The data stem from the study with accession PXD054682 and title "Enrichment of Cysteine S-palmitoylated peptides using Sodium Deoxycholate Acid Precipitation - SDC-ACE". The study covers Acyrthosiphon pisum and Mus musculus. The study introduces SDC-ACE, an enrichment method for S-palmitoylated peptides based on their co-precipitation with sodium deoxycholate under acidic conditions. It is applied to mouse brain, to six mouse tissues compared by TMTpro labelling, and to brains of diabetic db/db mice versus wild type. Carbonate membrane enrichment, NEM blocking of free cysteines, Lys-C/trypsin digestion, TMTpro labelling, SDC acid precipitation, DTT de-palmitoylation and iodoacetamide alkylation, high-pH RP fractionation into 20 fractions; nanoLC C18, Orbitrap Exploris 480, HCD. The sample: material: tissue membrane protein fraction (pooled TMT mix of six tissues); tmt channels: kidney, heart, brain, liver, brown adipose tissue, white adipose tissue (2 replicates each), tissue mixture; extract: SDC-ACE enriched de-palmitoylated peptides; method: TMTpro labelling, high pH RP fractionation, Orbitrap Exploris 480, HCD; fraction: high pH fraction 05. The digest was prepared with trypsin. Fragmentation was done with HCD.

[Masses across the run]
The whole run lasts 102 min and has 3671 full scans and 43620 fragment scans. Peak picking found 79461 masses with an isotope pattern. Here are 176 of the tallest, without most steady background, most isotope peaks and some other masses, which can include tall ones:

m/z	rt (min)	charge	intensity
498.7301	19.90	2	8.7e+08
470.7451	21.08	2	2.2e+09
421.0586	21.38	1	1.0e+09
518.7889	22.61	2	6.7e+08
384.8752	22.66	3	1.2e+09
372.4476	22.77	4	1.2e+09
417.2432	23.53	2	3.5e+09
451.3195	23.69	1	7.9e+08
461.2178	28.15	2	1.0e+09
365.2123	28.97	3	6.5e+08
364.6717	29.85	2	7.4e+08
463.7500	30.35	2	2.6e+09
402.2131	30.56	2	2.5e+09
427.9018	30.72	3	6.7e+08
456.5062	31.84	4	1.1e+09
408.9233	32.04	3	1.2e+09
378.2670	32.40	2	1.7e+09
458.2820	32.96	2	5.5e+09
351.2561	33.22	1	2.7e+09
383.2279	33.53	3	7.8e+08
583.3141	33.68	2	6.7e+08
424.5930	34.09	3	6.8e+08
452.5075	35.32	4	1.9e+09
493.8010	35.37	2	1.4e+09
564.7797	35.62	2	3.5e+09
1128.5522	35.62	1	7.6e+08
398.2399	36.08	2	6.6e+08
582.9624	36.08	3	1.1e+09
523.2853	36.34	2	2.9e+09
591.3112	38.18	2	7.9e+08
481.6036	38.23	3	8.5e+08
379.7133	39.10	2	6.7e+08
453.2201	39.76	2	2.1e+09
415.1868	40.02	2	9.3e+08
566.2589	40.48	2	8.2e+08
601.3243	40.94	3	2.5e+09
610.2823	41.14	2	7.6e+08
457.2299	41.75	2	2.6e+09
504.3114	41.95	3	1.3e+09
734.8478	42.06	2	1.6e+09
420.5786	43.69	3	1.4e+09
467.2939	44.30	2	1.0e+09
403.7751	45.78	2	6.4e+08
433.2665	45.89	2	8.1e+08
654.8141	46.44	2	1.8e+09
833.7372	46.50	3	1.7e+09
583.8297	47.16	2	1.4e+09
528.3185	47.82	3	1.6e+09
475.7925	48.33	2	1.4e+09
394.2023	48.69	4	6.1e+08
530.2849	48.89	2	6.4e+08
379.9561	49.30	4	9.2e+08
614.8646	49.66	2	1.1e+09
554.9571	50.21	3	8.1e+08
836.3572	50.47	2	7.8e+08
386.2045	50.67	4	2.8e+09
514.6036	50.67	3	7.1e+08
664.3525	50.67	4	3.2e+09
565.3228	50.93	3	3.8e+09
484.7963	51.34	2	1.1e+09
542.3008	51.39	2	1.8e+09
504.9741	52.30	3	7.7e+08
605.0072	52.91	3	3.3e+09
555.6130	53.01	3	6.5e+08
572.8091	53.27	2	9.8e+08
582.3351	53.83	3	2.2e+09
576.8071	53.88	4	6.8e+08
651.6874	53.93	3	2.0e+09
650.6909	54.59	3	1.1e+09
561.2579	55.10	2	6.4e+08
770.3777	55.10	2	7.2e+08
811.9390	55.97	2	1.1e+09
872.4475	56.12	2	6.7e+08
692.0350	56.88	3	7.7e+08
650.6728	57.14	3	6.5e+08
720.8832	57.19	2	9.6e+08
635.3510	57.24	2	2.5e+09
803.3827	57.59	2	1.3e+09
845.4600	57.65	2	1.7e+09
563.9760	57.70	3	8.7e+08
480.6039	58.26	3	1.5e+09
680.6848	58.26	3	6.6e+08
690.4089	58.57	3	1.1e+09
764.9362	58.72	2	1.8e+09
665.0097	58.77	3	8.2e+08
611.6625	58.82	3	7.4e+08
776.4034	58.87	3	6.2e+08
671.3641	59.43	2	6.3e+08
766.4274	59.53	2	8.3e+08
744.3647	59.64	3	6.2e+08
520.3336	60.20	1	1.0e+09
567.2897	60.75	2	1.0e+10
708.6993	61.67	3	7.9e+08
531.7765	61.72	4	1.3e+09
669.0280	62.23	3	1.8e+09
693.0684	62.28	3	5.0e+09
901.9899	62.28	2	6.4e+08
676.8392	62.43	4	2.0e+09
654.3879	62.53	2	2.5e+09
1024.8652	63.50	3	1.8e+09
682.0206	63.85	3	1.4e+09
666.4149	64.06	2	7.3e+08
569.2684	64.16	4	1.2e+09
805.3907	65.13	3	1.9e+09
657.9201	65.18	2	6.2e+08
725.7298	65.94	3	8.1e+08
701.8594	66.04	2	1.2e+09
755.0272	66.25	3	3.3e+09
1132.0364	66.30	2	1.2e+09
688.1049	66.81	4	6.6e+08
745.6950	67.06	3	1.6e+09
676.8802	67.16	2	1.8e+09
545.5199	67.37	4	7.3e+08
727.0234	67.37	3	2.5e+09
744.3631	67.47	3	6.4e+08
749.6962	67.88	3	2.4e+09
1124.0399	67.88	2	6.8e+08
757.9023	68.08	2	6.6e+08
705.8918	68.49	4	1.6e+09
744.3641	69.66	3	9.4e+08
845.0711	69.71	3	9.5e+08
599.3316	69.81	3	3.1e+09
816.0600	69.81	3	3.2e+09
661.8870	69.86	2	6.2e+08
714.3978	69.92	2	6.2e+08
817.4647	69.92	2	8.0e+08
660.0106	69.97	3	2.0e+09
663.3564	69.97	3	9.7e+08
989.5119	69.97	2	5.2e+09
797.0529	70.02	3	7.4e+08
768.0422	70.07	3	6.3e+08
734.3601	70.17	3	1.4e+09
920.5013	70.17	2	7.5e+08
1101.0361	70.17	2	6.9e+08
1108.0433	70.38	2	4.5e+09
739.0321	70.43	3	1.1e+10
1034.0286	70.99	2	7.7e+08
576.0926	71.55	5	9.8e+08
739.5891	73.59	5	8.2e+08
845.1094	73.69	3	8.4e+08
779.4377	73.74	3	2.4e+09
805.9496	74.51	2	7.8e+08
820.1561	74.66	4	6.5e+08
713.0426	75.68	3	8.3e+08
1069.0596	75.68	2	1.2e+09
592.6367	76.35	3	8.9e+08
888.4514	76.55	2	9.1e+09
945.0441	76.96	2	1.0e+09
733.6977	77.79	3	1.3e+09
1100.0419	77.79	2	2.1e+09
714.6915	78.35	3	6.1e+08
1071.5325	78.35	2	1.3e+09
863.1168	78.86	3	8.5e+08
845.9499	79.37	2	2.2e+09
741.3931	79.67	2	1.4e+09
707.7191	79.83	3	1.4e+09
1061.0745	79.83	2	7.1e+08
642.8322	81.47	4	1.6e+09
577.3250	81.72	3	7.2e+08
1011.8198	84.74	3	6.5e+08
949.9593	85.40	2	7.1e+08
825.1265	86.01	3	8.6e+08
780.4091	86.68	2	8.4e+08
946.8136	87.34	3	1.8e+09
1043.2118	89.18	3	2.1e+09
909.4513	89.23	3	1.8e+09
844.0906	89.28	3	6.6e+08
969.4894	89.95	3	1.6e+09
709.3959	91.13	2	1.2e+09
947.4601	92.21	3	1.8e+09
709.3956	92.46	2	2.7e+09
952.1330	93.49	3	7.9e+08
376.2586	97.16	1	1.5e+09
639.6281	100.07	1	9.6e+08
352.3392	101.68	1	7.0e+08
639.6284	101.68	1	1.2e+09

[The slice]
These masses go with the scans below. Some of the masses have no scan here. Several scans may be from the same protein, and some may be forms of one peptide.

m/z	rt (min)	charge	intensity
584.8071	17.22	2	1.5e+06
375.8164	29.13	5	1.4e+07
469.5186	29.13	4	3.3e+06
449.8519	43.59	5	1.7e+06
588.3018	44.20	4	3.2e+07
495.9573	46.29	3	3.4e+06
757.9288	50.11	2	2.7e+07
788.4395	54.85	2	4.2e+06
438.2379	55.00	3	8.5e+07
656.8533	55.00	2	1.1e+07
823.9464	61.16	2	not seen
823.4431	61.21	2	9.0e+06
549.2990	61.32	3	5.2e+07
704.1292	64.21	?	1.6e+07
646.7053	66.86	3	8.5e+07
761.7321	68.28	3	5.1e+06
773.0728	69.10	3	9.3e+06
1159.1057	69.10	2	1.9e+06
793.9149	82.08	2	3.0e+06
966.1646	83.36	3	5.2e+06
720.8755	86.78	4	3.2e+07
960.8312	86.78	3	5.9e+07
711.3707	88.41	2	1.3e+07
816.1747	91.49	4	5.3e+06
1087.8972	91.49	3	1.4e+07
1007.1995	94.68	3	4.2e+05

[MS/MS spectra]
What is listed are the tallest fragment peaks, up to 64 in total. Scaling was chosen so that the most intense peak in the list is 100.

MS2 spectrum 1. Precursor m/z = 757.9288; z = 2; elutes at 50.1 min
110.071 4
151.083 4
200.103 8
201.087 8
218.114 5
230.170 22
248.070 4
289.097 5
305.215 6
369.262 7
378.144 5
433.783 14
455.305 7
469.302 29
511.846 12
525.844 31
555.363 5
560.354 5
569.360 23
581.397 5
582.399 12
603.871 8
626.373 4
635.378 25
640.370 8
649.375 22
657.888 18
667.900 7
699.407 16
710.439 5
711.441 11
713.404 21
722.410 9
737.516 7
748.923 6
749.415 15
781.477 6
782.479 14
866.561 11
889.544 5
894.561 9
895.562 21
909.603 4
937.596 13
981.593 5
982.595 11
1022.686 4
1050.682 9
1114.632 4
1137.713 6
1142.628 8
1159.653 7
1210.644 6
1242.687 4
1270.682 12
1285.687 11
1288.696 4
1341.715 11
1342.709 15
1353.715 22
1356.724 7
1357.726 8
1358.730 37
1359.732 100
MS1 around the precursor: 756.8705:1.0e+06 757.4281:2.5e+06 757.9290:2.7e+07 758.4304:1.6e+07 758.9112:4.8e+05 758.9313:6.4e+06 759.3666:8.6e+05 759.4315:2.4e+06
Sequence: [TMTpro]-K[TMTpro]EALSC[Carbamidomethyl]QA, 0.99
Peak annotations: y2-H2O (200.103) | y2-NH3 (201.087) | y2 (218.114) | intact tag (305.215) | y3 (378.144) | b4(2+) (525.844) | b5-H2O(2+) (560.354) | b5(2+) (569.360) | b6-H2O(2+) (640.370) | b6(2+) (649.375) | b7(2+) (713.404) | b1 (737.516) | precursor-H2O(2+) (748.923) | precursor-NH3(2+) (749.415) | b2 (866.561) | a3 (909.603) | b3 (937.596) | a4 (1022.686) | b4 (1050.682) | b5 (1137.713)

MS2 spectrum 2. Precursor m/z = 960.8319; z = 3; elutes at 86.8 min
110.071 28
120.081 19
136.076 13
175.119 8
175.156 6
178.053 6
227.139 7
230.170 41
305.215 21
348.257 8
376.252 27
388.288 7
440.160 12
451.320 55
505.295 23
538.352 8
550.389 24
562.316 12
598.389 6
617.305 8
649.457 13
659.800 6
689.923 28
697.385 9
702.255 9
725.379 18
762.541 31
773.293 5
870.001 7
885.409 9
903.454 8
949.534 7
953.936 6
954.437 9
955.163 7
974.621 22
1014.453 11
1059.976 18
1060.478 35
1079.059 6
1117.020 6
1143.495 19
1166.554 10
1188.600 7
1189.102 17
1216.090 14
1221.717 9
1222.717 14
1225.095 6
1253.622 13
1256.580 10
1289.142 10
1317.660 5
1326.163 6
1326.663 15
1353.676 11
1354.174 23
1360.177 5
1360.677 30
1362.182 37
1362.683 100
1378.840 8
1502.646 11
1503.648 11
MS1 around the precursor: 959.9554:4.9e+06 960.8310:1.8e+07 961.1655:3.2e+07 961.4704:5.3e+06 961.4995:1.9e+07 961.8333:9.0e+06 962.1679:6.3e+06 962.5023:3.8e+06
Sequence: [TMTpro]-AEGYC[Carbamidomethyl]EELMDTFRPDIVVK[TMTpro], 0.99
Peak annotations: immonium F (120.081) | immonium Y (136.076) | intact tag (305.215) | a1 (348.257) | b1 (376.252) | y1 (451.320) | b2 (505.295) | y2 (550.389) | b3 (562.316) | y3 (649.457) | y9(2+) (689.923) | a4 (697.385) | b4 (725.379) | y4 (762.541) | b5 (885.409) | b13(2+) (953.936) | b13(2+)+i (954.437) | precursor-NH3(3+) (955.163) | y6 (974.621) | b6 (1014.453) | b15(2+) (1059.976) | b15(2+)+i (1060.478) | b7 (1143.495) | y17(2+) (1188.600) | y17(2+)+i (1189.102) | b8 (1256.580) | y9 (1378.840) | b10 (1502.646) | b10+i (1503.648)

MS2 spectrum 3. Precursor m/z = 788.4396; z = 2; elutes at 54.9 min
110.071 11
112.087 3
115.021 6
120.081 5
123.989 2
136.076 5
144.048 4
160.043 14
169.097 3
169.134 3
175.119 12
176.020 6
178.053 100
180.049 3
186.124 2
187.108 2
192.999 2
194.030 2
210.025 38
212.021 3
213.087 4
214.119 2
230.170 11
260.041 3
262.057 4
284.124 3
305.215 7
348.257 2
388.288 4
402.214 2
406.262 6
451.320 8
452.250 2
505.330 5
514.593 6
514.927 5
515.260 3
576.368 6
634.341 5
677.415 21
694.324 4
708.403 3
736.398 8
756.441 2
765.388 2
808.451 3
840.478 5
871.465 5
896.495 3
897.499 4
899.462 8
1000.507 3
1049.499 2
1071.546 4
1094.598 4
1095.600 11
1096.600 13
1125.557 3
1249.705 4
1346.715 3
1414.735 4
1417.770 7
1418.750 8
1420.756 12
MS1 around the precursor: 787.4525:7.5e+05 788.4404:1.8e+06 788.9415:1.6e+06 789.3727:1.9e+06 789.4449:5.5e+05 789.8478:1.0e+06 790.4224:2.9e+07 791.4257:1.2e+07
Sequence: [TMTpro]-TVAC[Carbamidomethyl]YPEK[TMTpro], 0.99
Peak annotations: immonium Y (136.076) | intact tag (305.215) | b1 (406.262) | y1 (451.320) | b2 (505.330) | b3 (576.368) | y3 (677.415) | a4 (708.403) | b4 (736.398) | y4 (840.478) | a5 (871.465) | b5 (899.462) | y5 (1000.507) | y6 (1071.546) | b7 (1125.557)

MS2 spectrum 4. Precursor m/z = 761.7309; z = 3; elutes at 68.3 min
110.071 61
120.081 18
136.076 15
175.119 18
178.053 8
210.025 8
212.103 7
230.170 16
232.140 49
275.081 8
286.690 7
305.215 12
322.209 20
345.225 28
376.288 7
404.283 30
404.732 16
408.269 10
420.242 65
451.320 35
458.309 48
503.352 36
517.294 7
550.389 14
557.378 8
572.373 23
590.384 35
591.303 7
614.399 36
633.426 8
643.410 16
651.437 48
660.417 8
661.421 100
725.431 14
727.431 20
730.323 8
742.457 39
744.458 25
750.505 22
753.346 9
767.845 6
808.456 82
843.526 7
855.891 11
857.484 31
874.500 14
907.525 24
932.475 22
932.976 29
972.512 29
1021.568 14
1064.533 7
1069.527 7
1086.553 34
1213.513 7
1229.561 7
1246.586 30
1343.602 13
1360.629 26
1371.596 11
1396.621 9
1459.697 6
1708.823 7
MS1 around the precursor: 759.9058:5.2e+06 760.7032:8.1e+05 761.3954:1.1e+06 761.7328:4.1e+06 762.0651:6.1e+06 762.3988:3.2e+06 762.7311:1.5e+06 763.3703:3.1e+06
Sequence: [TMTpro]-DPPLFC[Carbamidomethyl]DC[Carbamidomethyl]SHVTVK[TMTpro], 0.99
Peak annotations: immonium H (110.071) | immonium F (120.081) | intact tag (305.215) | b1 (420.242) | y1 (451.320) | b2 (517.294) | y2 (550.389) | y3-H2O (633.426) | y3 (651.437) | b4 (727.431) | int. PPLFC[Carbamidomethyl]D (730.323) | y4 (750.505) | b5 (874.500) | y13(2+) (932.475) | y13(2+)+i (932.976) | b9 (1396.621)

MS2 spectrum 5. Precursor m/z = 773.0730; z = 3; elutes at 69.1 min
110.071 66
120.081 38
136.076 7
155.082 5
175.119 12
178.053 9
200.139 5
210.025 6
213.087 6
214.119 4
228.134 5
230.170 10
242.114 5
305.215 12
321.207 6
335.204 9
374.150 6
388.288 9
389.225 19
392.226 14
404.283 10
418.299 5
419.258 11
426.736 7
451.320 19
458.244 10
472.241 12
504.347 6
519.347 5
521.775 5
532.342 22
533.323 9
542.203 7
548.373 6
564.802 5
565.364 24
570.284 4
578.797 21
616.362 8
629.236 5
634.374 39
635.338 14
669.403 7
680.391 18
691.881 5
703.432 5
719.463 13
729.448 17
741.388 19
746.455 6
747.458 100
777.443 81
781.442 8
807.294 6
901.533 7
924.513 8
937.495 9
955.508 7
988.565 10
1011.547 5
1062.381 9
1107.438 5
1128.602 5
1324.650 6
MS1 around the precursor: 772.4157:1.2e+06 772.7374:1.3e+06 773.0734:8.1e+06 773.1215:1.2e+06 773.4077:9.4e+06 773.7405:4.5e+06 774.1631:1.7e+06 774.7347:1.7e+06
Sequence: [TMTpro]-VETLPGSC[Carbamidomethyl]GTSFPDNK[TMTpro], 0.99
Peak annotations: immonium F (120.081) | int. PG (155.082) | int. PD (213.087) | int. PGS (242.114) | intact tag (305.215) | y4(2+) (389.225) | b1 (404.283) | y1 (451.320) | b2 (533.323) | y2 (565.364) | b3-H2O (616.362) | b3 (634.374) | y3 (680.391) | a4 (719.463) | b4-H2O (729.448) | b4 (747.458) | y4 (777.443) | b6 (901.533) | y5 (924.513) | b7 (988.565) | y6 (1011.547)

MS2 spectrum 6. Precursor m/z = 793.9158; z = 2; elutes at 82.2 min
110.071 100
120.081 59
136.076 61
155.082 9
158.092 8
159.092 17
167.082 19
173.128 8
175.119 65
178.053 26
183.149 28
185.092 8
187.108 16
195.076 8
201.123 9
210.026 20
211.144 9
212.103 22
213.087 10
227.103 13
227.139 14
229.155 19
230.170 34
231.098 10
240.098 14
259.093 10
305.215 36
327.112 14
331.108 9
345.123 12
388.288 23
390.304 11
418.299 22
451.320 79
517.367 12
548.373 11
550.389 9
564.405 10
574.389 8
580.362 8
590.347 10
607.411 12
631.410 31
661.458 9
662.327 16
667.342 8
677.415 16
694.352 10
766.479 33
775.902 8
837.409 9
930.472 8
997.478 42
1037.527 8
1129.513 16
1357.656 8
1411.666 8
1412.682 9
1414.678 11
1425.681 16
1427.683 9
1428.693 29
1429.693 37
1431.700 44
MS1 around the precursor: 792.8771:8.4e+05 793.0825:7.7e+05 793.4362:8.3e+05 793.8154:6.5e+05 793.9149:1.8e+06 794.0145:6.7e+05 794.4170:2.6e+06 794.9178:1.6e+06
Sequence: [TMTpro]-GLDSC[Carbamidomethyl]LSFLDR, 0.85; else something unlisted, 0.15
Peak annotations: immonium F (120.081) | y1-NH3 (158.092) | y1 (175.119) | intact tag (305.215) | b3 (590.347) | b5 (837.409) | y8 (997.478) | b7 (1037.527)

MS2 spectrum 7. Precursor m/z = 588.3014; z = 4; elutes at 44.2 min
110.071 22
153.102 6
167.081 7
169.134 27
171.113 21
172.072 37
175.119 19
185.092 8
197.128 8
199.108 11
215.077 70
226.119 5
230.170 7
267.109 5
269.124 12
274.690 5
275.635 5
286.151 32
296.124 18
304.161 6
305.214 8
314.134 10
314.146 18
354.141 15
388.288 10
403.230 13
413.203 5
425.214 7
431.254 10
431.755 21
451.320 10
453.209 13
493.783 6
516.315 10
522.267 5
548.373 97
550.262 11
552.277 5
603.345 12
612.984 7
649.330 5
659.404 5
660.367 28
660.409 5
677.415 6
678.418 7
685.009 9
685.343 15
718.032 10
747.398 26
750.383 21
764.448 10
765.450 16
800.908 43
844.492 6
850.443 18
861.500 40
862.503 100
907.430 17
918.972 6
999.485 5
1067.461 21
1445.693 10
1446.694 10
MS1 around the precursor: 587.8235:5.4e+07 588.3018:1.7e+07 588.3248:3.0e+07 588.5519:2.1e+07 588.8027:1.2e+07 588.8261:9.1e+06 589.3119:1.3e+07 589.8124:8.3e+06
Sequence: no peptide assigned

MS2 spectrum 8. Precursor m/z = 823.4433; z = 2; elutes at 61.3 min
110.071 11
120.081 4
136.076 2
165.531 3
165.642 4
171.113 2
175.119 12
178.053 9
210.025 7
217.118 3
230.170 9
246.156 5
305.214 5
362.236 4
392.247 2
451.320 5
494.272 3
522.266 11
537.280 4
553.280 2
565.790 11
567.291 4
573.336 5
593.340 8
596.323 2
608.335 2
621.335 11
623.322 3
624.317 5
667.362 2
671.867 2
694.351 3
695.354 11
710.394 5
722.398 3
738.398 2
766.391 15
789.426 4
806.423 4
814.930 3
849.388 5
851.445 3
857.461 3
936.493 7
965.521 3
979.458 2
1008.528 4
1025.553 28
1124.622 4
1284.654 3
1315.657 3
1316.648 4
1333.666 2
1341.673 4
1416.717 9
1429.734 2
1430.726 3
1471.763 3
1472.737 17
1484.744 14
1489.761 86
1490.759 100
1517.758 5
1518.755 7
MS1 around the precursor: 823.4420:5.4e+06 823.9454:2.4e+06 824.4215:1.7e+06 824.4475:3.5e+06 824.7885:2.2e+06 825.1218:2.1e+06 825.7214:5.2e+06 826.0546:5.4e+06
Sequence: [TMTpro]-GC[Carbamidomethyl]VPAFHGIVER, 0.99
Peak annotations: immonium H (110.071) | immonium F (120.081) | y1 (175.119) | intact tag (305.214) | b1 (362.236) | a2 (494.272) | b2 (522.266) | b7(2+) (537.280) | b8(2+) (565.790) | y5 (573.336) | a3 (593.340) | b3 (621.335) | b10(2+) (671.867) | y6 (710.394) | b5 (789.426) | precursor-NH3(2+) (814.930) | y7 (857.461) | b6 (936.493) | y9-NH3 (1008.528) | y9 (1025.553) | y10 (1124.622) | y11 (1284.654) | b11 (1471.763)

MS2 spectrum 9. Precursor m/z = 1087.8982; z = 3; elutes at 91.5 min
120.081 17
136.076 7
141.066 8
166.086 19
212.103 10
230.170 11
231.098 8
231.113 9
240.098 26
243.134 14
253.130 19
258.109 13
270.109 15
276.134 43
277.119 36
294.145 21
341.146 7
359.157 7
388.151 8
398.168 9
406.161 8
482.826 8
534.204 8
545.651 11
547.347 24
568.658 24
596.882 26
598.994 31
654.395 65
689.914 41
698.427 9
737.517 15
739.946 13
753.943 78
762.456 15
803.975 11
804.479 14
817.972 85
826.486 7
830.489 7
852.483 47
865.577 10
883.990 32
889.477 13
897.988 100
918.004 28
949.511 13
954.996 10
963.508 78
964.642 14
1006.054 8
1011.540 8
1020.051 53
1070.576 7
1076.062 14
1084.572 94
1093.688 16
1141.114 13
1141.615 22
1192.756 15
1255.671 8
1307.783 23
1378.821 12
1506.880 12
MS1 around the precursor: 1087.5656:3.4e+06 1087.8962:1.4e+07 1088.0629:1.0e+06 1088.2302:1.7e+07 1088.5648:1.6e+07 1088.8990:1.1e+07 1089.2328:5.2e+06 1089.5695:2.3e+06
Sequence: [TMTpro]-K[TMTpro]QVEVDAQQC[Carbamidomethyl]MLEILDTAGTEQF, 0.99
Peak annotations: immonium F (120.081) | y1 (166.086) | int. TE (231.098) | int. EQ-H2O (240.098) | int. LE (243.134) | int. EQ (258.109) | y2-H2O (276.134) | y2-NH3 (277.119) | y2 (294.145) | int. TEQ-H2O (341.146) | int. TEQ (359.157) | y3-NH3 (406.161) | b3(2+) (482.826) | int. C[Carbamidomethyl]MLE (534.204) | b4(2+) (547.347) | b5(2+) (596.882) | b6(2+) (654.395) | b7(2+) (689.914) | b1 (737.517) | b8(2+) (753.943) | b9(2+) (817.972) | b2 (865.577) | b10-NH3(2+) (889.477) | b10(2+) (897.988) | b11-NH3(2+) (954.996) | b11(2+) (963.508) | b3 (964.642) | b12-NH3(2+) (1011.540) | b12(2+) (1020.051) | b13-NH3(2+) (1076.062) | b13(2+) (1084.572) | b4 (1093.688) | b14(2+) (1141.114) | b14(2+)+i (1141.615) | b5 (1192.756) | b6 (1307.783) | b7 (1378.821) | b8 (1506.880)

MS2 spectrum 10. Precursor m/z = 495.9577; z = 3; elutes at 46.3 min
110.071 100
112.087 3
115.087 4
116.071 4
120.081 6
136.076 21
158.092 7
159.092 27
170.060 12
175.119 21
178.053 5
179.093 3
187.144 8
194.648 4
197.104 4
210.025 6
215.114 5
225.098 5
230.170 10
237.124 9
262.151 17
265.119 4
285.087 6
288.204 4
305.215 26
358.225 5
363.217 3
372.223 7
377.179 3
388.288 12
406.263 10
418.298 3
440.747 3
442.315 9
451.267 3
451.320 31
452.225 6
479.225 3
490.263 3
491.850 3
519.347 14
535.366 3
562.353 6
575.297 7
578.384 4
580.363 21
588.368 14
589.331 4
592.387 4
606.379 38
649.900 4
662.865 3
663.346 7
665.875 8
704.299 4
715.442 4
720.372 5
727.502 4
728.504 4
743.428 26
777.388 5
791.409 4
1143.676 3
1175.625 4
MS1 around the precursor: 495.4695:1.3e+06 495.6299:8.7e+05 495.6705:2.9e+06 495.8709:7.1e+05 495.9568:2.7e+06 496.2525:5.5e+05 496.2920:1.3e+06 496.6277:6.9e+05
Sequence: [TMTpro]-TISHYEK[TMTpro], 0.99
Peak annotations: immonium H (110.071) | immonium Y (136.076) | int. SH-CO (197.104) | int. SH (225.098) | intact tag (305.215) | b4-H2O(2+) (363.217) | b4(2+) (372.223) | b1 (406.263) | y4(2+) (440.747) | y1 (451.320) | b2 (519.347) | y2-H2O (562.353) | a3 (578.384) | y2 (580.363) | b3-H2O (588.368) | b3 (606.379) | precursor(2+) (743.428)

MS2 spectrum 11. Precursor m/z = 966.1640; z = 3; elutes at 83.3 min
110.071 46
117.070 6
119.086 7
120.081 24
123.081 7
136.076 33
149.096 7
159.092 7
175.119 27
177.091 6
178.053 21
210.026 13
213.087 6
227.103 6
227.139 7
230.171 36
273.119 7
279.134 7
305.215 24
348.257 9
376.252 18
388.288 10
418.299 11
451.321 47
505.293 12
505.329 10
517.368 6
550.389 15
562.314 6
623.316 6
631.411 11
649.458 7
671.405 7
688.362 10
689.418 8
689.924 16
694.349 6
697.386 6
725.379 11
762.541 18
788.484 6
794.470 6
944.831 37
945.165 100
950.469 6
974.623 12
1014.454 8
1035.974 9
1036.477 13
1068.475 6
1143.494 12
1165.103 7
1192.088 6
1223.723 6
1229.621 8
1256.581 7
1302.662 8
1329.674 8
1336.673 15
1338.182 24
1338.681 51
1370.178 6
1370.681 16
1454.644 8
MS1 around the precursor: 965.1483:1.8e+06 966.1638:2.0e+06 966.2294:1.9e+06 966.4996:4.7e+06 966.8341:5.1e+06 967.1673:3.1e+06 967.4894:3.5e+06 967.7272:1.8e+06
Relative to scan 2, this peptide measures about 16.00 Da heavier. Recurring here: scan 2's b7, b8, y1, y2, y3, y4, y6 and y9(2+).
Sequence: [TMTpro]-AEGYC[Carbamidomethyl]EELM[Oxidation]DTFRPDIVVK[TMTpro], 0.99
Peak annotations: immonium F (120.081) | immonium Y (136.076) | intact tag (305.215) | a1 (348.257) | b1 (376.252) | y1 (451.321) | b2 (505.293) | y2 (550.389) | b3 (562.314) | y3 (649.458) | y9(2+) (689.924) | a4 (697.386) | b4 (725.379) | y4 (762.541) | precursor-CH4SO(3+) (944.831) | precursor-CH4SO(3+)+i (945.165) | y6 (974.623) | b6 (1014.454) | b7 (1143.494) | b8 (1256.581) | b10-CH4SO (1454.644)

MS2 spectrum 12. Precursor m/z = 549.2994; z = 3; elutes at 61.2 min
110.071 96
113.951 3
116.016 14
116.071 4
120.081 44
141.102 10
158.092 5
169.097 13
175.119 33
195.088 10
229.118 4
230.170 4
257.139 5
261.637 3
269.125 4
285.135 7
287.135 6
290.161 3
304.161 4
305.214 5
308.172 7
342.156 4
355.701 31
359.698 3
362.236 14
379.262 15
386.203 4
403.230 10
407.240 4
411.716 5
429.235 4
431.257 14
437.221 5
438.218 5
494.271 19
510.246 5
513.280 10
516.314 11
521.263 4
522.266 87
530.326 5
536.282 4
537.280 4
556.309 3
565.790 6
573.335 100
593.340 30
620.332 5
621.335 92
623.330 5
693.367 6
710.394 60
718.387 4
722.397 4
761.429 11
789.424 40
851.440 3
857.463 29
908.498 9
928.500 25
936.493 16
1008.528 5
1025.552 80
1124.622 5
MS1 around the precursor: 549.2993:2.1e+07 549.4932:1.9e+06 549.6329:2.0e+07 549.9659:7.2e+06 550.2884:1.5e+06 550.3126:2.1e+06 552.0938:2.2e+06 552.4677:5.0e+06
The same neutral mass as scan 8, at another charge and at about the same time. Recurring here: that scan's b7(2+), b8(2+), y1, y5, y6, y7, y9 and y10.
Sequence: [TMTpro]-GC[Carbamidomethyl]VPAFHGIVER, 0.99
Peak annotations: immonium H (110.071) | immonium F (120.081) | int. PA-CO (141.102) | y1-NH3 (158.092) | int. PA (169.097) | y1 (175.119) | int. HG (195.088) | int. VE (229.118) | int. FH-CO (257.139) | int. FH (285.135) | y2-NH3 (287.135) | y2 (304.161) | intact tag (305.214) | int. HGI (308.172) | int. FHG (342.156) | y6(2+) (355.701) | b1 (362.236) | y3-NH3 (386.203) | y3 (403.230) | int. HGIV (407.240) | y7(2+) (429.235) | a2 (494.271) | int. PAFHG (510.246) | y9(2+) (513.280) | y4 (516.314) | b2 (522.266) | b7(2+) (537.280) | y5-NH3 (556.309) | b8(2+) (565.790) | y5 (573.335) | a3 (593.340) | b3 (621.335) | int. PAFHGI (623.330) | y6-NH3 (693.367) | y6 (710.394) | b4 (718.387) | a5 (761.429) | b5 (789.424) | y7 (857.463) | a6 (908.498) | y8 (928.500) | b6 (936.493) | y9-NH3 (1008.528) | y9 (1025.552) | y10 (1124.622)

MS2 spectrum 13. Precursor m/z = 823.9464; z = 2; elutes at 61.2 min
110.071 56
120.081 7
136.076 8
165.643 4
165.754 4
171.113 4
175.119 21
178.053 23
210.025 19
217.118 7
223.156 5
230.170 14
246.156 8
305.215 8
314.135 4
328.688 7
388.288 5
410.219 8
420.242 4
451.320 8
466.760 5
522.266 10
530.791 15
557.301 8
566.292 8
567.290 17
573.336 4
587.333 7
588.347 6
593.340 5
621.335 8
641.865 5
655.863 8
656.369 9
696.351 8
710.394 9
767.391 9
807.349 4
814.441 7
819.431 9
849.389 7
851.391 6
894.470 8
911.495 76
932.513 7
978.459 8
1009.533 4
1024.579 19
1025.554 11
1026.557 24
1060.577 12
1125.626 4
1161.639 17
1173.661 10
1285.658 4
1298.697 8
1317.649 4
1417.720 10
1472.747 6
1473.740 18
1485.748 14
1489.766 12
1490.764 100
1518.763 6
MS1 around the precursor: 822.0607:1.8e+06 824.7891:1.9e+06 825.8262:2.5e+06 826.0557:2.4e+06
Sequence: [TMTpro]-GC[Carbamidomethyl]VPAFHGIVER selected as M+1, 0.60; else something unlisted, 0.40
Peak annotations: immonium H (110.071) | immonium F (120.081) | y1 (175.119) | intact tag (305.215) | b2 (522.266) | y5 (573.336) | a3 (593.340) | b3 (621.335) | y6 (710.394) | precursor-H2O(2+) (814.441) | y9 (1025.554) | y9+i (1026.557)

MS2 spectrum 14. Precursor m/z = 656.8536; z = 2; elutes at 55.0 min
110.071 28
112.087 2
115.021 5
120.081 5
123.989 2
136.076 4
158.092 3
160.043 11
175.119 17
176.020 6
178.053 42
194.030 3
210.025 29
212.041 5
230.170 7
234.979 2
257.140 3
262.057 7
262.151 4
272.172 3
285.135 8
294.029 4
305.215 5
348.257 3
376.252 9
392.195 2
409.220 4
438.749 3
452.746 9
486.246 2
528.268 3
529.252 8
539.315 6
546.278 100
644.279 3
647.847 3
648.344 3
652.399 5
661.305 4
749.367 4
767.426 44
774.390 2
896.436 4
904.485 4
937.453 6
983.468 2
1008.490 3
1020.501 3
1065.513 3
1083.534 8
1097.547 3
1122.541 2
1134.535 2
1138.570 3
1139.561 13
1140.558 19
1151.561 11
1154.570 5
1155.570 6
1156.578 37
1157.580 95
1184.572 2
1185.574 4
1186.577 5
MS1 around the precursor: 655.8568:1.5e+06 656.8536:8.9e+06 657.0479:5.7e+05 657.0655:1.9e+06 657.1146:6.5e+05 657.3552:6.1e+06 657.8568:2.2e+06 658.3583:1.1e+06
Sequence: [TMTpro]-AYLDHFSR, 0.99
Peak annotations: immonium H (110.071) | immonium R-NH3 (112.087) | immonium F (120.081) | immonium Y (136.076) | y1-NH3 (158.092) | y1 (175.119) | int. HF-CO (257.140) | y2 (262.151) | int. HF (285.135) | intact tag (305.215) | a1 (348.257) | b1 (376.252) | y3-NH3 (392.195) | y3 (409.220) | b5(2+) (452.746) | y4-H2O (528.268) | y4-NH3 (529.252) | b2 (539.315) | y4 (546.278) | y5-NH3 (644.279) | precursor-H2O(2+) (647.847) | precursor-NH3(2+) (648.344) | b3 (652.399) | y5 (661.305) | b4 (767.426) | y6 (774.390) | b5 (904.485) | y7 (937.453)

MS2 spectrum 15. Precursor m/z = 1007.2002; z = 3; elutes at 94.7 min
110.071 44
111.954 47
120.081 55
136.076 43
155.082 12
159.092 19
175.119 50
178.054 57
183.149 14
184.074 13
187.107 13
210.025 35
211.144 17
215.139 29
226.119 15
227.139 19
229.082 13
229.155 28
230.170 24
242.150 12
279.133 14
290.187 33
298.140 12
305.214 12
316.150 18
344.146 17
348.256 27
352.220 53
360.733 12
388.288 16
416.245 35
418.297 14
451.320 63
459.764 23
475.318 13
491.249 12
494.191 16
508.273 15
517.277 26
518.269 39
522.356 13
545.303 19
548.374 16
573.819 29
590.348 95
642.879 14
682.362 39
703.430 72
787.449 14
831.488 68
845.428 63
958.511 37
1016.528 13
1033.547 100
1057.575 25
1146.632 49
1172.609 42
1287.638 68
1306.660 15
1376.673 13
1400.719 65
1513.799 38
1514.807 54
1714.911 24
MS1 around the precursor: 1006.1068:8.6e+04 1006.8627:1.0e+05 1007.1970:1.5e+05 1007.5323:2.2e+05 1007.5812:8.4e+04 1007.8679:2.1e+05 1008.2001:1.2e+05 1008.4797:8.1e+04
Sequence: [TMTpro]-GLDLQSDLC[Carbamidomethyl]SLLIDDVIYHEAAVR, 0.99
Peak annotations: immonium H (110.071) | immonium Y (136.076) | y1 (175.119) | int. LQ (242.150) | int. SDL-H2O (298.140) | intact tag (305.214) | int. SDL (316.150) | int. IDD (344.146) | b2 (475.318) | int. DVIY (491.249) | y5 (545.303) | b3 (590.348) | y6 (682.362) | b4 (703.430) | b5 (831.488) | y7 (845.428) | y8 (958.511) | b7-NH3 (1016.528) | b7 (1033.547) | y9 (1057.575) | b8 (1146.632) | y10 (1172.609) | y11 (1287.638) | b9 (1306.660) | b10-NH3 (1376.673) | y12 (1400.719) | y13 (1513.799) | y13+i (1514.807) | b13-H2O (1714.911)

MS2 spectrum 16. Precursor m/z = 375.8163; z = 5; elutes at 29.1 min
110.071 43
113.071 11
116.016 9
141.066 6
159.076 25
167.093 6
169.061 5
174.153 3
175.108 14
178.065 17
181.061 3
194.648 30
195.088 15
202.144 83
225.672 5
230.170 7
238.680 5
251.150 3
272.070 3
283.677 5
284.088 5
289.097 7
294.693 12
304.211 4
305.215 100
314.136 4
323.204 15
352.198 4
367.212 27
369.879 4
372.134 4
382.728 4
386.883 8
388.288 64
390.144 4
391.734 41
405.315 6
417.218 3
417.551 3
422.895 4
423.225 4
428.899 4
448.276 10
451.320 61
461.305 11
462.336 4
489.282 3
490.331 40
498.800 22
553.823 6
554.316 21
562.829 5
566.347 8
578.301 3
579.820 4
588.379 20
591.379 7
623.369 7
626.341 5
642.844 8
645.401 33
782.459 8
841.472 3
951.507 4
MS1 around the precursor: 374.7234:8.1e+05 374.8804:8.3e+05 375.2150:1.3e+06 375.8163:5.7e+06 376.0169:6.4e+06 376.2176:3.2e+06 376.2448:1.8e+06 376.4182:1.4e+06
Sequence: TGK[TMTpro]C[Carbamidomethyl]QTIHGHK[TMTpro], 0.99
Peak annotations: immonium H (110.071) | b2-H2O (141.066) | b2 (159.076) | y2(2+) (294.693) | intact tag (305.215) | y3(2+) (323.204) | int. TIH (352.198) | int. C[Carbamidomethyl]QT-H2O (372.134) | int. C[Carbamidomethyl]QT (390.144) | y4(2+) (391.734) | y8(3+) (428.899) | y5(2+) (448.276) | y1 (451.320) | y6(2+) (498.800) | y7-H2O(2+) (553.823) | y7-NH3(2+) (554.316) | y7(2+) (562.829) | y2 (588.379) | b3 (591.379) | y8(2+) (642.844) | y3 (645.401) | y4 (782.459)

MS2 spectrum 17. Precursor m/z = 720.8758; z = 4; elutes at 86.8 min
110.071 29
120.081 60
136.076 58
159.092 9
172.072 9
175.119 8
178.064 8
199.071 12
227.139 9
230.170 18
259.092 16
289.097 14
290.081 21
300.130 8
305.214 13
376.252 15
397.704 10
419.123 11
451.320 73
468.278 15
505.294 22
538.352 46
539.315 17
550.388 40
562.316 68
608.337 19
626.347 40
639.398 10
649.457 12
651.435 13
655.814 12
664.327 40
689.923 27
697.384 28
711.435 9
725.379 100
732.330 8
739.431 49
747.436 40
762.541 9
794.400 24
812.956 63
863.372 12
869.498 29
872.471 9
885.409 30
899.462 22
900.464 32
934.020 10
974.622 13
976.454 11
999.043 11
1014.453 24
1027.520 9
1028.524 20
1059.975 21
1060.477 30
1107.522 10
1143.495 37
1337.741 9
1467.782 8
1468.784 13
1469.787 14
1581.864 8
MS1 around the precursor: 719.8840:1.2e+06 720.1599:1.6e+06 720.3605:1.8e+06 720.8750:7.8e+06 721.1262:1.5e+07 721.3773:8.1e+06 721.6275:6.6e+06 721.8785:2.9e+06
The same neutral mass as scan 2, in a different charge state and at about the same time. Recurring here: scan 2's b7, b15(2+), y1, y2, y3, y4, y6 and y9(2+).
Sequence: [TMTpro]-AEGYC[Carbamidomethyl]EELMDTFRPDIVVK[TMTpro], 0.99
Peak annotations: immonium F (120.081) | immonium Y (136.076) | int. EE (259.092) | int. C[Carbamidomethyl]E (290.081) | intact tag (305.214) | b1 (376.252) | int. C[Carbamidomethyl]EE (419.123) | y1 (451.320) | b2 (505.294) | y2 (550.388) | b3 (562.316) | y8(2+) (639.398) | y3 (649.457) | y9(2+) (689.923) | a4 (697.384) | b4 (725.379) | y10(2+) (747.436) | y4 (762.541) | y11(2+) (812.956) | y12(2+) (869.498) | b5 (885.409) | y13(2+) (934.020) | y6 (974.622) | b6 (1014.453) | b15(2+) (1059.975) | b15(2+)+i (1060.477) | b16-H2O(2+) (1107.522) | b7 (1143.495)

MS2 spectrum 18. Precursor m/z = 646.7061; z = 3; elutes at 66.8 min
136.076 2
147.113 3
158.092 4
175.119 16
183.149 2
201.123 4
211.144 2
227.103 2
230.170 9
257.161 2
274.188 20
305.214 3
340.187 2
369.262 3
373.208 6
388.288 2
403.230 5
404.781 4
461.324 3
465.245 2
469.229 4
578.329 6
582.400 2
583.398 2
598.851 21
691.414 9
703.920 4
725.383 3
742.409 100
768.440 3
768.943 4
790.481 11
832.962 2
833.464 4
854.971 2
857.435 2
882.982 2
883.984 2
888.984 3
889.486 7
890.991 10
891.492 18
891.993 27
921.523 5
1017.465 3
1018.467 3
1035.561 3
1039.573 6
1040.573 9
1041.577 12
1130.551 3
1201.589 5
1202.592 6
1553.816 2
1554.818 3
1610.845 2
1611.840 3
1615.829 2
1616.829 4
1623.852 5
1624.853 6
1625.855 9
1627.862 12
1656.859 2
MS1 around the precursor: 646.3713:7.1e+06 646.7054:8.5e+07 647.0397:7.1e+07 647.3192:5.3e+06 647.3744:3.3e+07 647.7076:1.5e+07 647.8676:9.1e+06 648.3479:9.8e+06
Sequence: [TMTpro]-K[TMTpro]ALC[Carbamidomethyl]DPLEEVR, 0.99
Peak annotations: y1-NH3 (158.092) | y1 (175.119) | int. PL-CO (183.149) | int. PL (211.144) | y2-NH3 (257.161) | y2 (274.188) | intact tag (305.214) | int. PLE (340.187) | b1(2+) (369.262) | y3 (403.230) | b2(2+) (404.781) | b3(2+) (461.324) | int. PLEE (469.229) | b5(2+) (598.851) | b7(2+) (703.920) | y6-NH3 (725.383) | y6 (742.409) | b8(2+) (768.440) | b8(2+)+i (768.943) | b9(2+) (832.962) | b9(2+)+i (833.464) | y7 (857.435) | y8 (1017.465) | y8+i (1018.467) | y9 (1130.551) | y10 (1201.589) | y10+i (1202.592)

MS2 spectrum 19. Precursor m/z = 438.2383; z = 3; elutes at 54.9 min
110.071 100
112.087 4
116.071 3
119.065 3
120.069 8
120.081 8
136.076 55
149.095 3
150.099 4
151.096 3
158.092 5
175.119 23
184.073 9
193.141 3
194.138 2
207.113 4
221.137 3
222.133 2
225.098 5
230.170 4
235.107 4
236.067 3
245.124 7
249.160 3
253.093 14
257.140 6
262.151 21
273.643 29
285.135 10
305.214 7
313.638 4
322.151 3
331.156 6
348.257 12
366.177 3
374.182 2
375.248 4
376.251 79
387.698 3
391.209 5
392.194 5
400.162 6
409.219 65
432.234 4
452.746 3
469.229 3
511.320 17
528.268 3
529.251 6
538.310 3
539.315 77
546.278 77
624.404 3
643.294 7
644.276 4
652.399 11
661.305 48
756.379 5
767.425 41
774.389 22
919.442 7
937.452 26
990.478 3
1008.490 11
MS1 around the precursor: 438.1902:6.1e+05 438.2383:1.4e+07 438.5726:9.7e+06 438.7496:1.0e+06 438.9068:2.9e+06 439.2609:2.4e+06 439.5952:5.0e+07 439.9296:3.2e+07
Same neutral mass as scan 14, in a different charge state and at about the same time. Shared peaks include scan 14's b5(2+), y1, y2, y3, y4, y5, y6 and y7.
Sequence: [TMTpro]-AYLDHFSR, 0.99
Peak annotations: immonium H (110.071) | immonium R-NH3 (112.087) | immonium F (120.081) | immonium Y (136.076) | y1-NH3 (158.092) | y1 (175.119) | int. FS-CO (207.113) | int. DH-CO (225.098) | int. FS (235.107) | y2-NH3 (245.124) | int. DH (253.093) | int. HF-CO (257.140) | y2 (262.151) | y4(2+) (273.643) | int. HF (285.135) | intact tag (305.214) | y5-H2O(2+) (322.151) | y5(2+) (331.156) | a1 (348.257) | int. LDH (366.177) | b1 (376.251) | y6(2+) (387.698) | y3-H2O (391.209) | y3-NH3 (392.194) | int. DHF (400.162) | y3 (409.219) | precursor-H2O(3+) (432.234) | b5(2+) (452.746) | y7(2+) (469.229) | a2 (511.320) | y4-H2O (528.268) | y4-NH3 (529.251) | b2 (539.315) | y4 (546.278) | a3 (624.404) | y5-H2O (643.294) | y5-NH3 (644.276) | b3 (652.399) | y5 (661.305) | y6-H2O (756.379) | b4 (767.425) | y6 (774.389) | y7-H2O (919.442) | y7 (937.452)

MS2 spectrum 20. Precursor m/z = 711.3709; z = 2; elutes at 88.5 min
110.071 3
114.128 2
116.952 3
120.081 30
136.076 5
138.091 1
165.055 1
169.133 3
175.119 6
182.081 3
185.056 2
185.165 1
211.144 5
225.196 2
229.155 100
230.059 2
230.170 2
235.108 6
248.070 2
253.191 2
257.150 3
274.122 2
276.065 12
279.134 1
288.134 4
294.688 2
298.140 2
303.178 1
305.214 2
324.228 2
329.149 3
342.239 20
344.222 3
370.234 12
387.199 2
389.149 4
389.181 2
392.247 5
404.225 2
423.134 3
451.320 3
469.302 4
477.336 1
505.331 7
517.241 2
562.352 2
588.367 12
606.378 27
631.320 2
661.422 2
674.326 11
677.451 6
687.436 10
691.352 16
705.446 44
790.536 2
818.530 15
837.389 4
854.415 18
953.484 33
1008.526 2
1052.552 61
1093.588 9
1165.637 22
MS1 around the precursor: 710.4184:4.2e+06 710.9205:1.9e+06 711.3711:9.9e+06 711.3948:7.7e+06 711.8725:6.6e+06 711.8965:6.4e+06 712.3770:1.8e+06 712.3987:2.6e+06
Sequence: [TMTpro]-SITVIC[Carbamidomethyl]DFY, 0.99
Peak annotations: immonium F (120.081) | immonium Y (136.076) | y1 (182.081) | intact tag (305.214) | y2 (329.149) | int. IC[Carbamidomethyl]D (389.149) | b1 (392.247) | int. C[Carbamidomethyl]DF (423.134) | a2 (477.336) | b2 (505.331) | b3-H2O (588.367) | b3 (606.378) | a4 (677.451) | b4-H2O (687.436) | b4 (705.446) | a5 (790.536) | b5 (818.530) | b7 (1093.588)

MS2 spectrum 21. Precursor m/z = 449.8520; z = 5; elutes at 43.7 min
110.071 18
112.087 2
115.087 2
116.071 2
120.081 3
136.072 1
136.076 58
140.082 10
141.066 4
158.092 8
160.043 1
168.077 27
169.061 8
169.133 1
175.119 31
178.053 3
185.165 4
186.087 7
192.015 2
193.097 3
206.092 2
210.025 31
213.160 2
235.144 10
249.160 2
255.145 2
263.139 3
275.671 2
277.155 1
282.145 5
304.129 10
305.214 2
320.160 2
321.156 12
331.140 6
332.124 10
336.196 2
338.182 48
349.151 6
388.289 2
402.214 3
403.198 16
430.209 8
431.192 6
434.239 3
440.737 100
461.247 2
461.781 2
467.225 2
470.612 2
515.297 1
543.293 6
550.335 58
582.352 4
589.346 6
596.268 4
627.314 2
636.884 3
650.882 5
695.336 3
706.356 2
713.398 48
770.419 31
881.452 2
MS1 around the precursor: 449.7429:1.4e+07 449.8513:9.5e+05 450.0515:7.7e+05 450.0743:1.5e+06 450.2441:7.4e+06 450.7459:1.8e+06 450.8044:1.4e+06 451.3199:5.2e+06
Sequence: [TMTpro]-NIRPHIQHHLVEYER, 0.98
Peak annotations: immonium H (110.071) | immonium R-NH3 (112.087) | immonium Y (136.076) | y1-NH3 (158.092) | y1 (175.119) | intact tag (305.214) | b5(2+) (461.781) | y3 (467.225) | b7(2+) (582.352) | y4 (596.268) | b8(2+) (650.882) | y5 (695.336)

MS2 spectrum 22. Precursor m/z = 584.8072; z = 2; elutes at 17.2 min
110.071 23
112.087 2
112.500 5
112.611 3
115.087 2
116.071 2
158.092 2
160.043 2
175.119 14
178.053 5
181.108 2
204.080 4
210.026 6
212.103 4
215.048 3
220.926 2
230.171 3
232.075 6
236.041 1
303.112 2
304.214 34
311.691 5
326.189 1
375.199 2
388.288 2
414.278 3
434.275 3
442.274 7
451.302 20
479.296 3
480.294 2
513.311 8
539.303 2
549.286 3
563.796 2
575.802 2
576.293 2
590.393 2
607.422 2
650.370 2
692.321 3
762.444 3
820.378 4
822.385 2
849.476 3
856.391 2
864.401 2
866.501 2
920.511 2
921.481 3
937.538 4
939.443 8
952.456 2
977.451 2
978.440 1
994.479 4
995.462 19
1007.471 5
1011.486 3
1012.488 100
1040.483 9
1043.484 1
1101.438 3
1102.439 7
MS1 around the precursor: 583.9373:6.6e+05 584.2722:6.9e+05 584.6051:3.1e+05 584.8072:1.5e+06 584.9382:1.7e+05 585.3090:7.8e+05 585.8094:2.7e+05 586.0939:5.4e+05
Sequence: AC[Carbamidomethyl]ASGDK[TMTpro]R, 0.80; else something unlisted, 0.20
Peak annotations: immonium R-NH3 (112.087) | y1-NH3 (158.092) | y1 (175.119) | a2 (204.080) | b2 (232.075) | b3 (303.112) | y7(2+) (549.286) | precursor-H2O(2+) (575.802) | precursor-NH3(2+) (576.293) | y2-NH3 (590.393) | y2 (607.422) | y4-NH3 (762.444) | y5-NH3 (849.476) | y5 (866.501) | y6-NH3 (920.511) | y6 (937.538)

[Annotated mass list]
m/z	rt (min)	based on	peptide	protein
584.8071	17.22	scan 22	AC[Carbamidomethyl]ASGDK[TMTpro]R (uncertain)	Wdr7, if the peptide is right
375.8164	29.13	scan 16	TGK[TMTpro]C[Carbamidomethyl]QTIHGHK[TMTpro]	Wdr7
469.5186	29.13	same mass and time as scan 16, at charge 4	TGK[TMTpro]C[Carbamidomethyl]QTIHGHK[TMTpro]	Wdr7
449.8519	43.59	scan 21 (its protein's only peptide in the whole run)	[TMTpro]-NIRPHIQHHLVEYER	Tcp11l2 (rests on one peptide)
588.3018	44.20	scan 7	unknown	-
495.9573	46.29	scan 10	[TMTpro]-TISHYEK[TMTpro]	Slc17a5
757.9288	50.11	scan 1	[TMTpro]-K[TMTpro]EALSC[Carbamidomethyl]QA	Hsdl1
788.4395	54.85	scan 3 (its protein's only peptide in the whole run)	[TMTpro]-TVAC[Carbamidomethyl]YPEK[TMTpro]	Sesn2 (rests on one peptide)
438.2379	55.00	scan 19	[TMTpro]-AYLDHFSR	Hsdl1
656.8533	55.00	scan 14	[TMTpro]-AYLDHFSR	Hsdl1
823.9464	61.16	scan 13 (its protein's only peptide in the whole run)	[TMTpro]-GC[Carbamidomethyl]VPAFHGIVER selected as M+1 (uncertain)	Itpka, if the peptide is right (rests on one peptide)
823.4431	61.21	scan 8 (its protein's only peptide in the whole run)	[TMTpro]-GC[Carbamidomethyl]VPAFHGIVER	Itpka (rests on one peptide)
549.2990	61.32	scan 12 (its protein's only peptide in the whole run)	[TMTpro]-GC[Carbamidomethyl]VPAFHGIVER	Itpka (rests on one peptide)
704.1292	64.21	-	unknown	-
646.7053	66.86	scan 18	[TMTpro]-K[TMTpro]ALC[Carbamidomethyl]DPLEEVR	Gcn1
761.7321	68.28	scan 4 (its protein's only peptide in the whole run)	[TMTpro]-DPPLFC[Carbamidomethyl]DC[Carbamidomethyl]SHVTVK[TMTpro]	Stambp (rests on one peptide)
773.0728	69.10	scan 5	[TMTpro]-VETLPGSC[Carbamidomethyl]GTSFPDNK[TMTpro]	Fbxo6
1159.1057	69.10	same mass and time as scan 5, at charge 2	[TMTpro]-VETLPGSC[Carbamidomethyl]GTSFPDNK[TMTpro]	Fbxo6
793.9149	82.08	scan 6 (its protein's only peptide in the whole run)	[TMTpro]-GLDSC[Carbamidomethyl]LSFLDR	Irak3 (rests on one peptide)
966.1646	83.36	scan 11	[TMTpro]-AEGYC[Carbamidomethyl]EELM[Oxidation]DTFRPDIVVK[TMTpro]	Fbxo6
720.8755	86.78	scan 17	[TMTpro]-AEGYC[Carbamidomethyl]EELMDTFRPDIVVK[TMTpro]	Fbxo6
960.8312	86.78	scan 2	[TMTpro]-AEGYC[Carbamidomethyl]EELMDTFRPDIVVK[TMTpro]	Fbxo6
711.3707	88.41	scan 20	[TMTpro]-SITVIC[Carbamidomethyl]DFY	Hsdl1
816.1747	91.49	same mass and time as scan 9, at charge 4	[TMTpro]-K[TMTpro]QVEVDAQQC[Carbamidomethyl]MLEILDTAGTEQF	Rap1b
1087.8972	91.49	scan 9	[TMTpro]-K[TMTpro]QVEVDAQQC[Carbamidomethyl]MLEILDTAGTEQF	Rap1b
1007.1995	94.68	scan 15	[TMTpro]-GLDLQSDLC[Carbamidomethyl]SLLIDDVIYHEAAVR	Gcn1

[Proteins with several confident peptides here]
- Scans 1, 14, 19 and 20: 3 peptides of Inactive hydroxysteroid dehydrogenase-like protein 1 (Hsdl1, Q8BTX9). These scans cover residues 37-45, 223-230 and 323-330 of its 330 residues.
- Scans 2, 5, 11 and 17: 2 peptides of F-box only protein 6 (Fbxo6, Q9QZN4). These scans cover residues 104-119 and 141-159 of its 295 residues.
- Scans 15 and 18: 2 peptides of Stalled ribosome sensor GCN1 (Gcn1, E9PVA8). These scans cover residues 1153-1176 and 2012-2022 of its 2671 residues.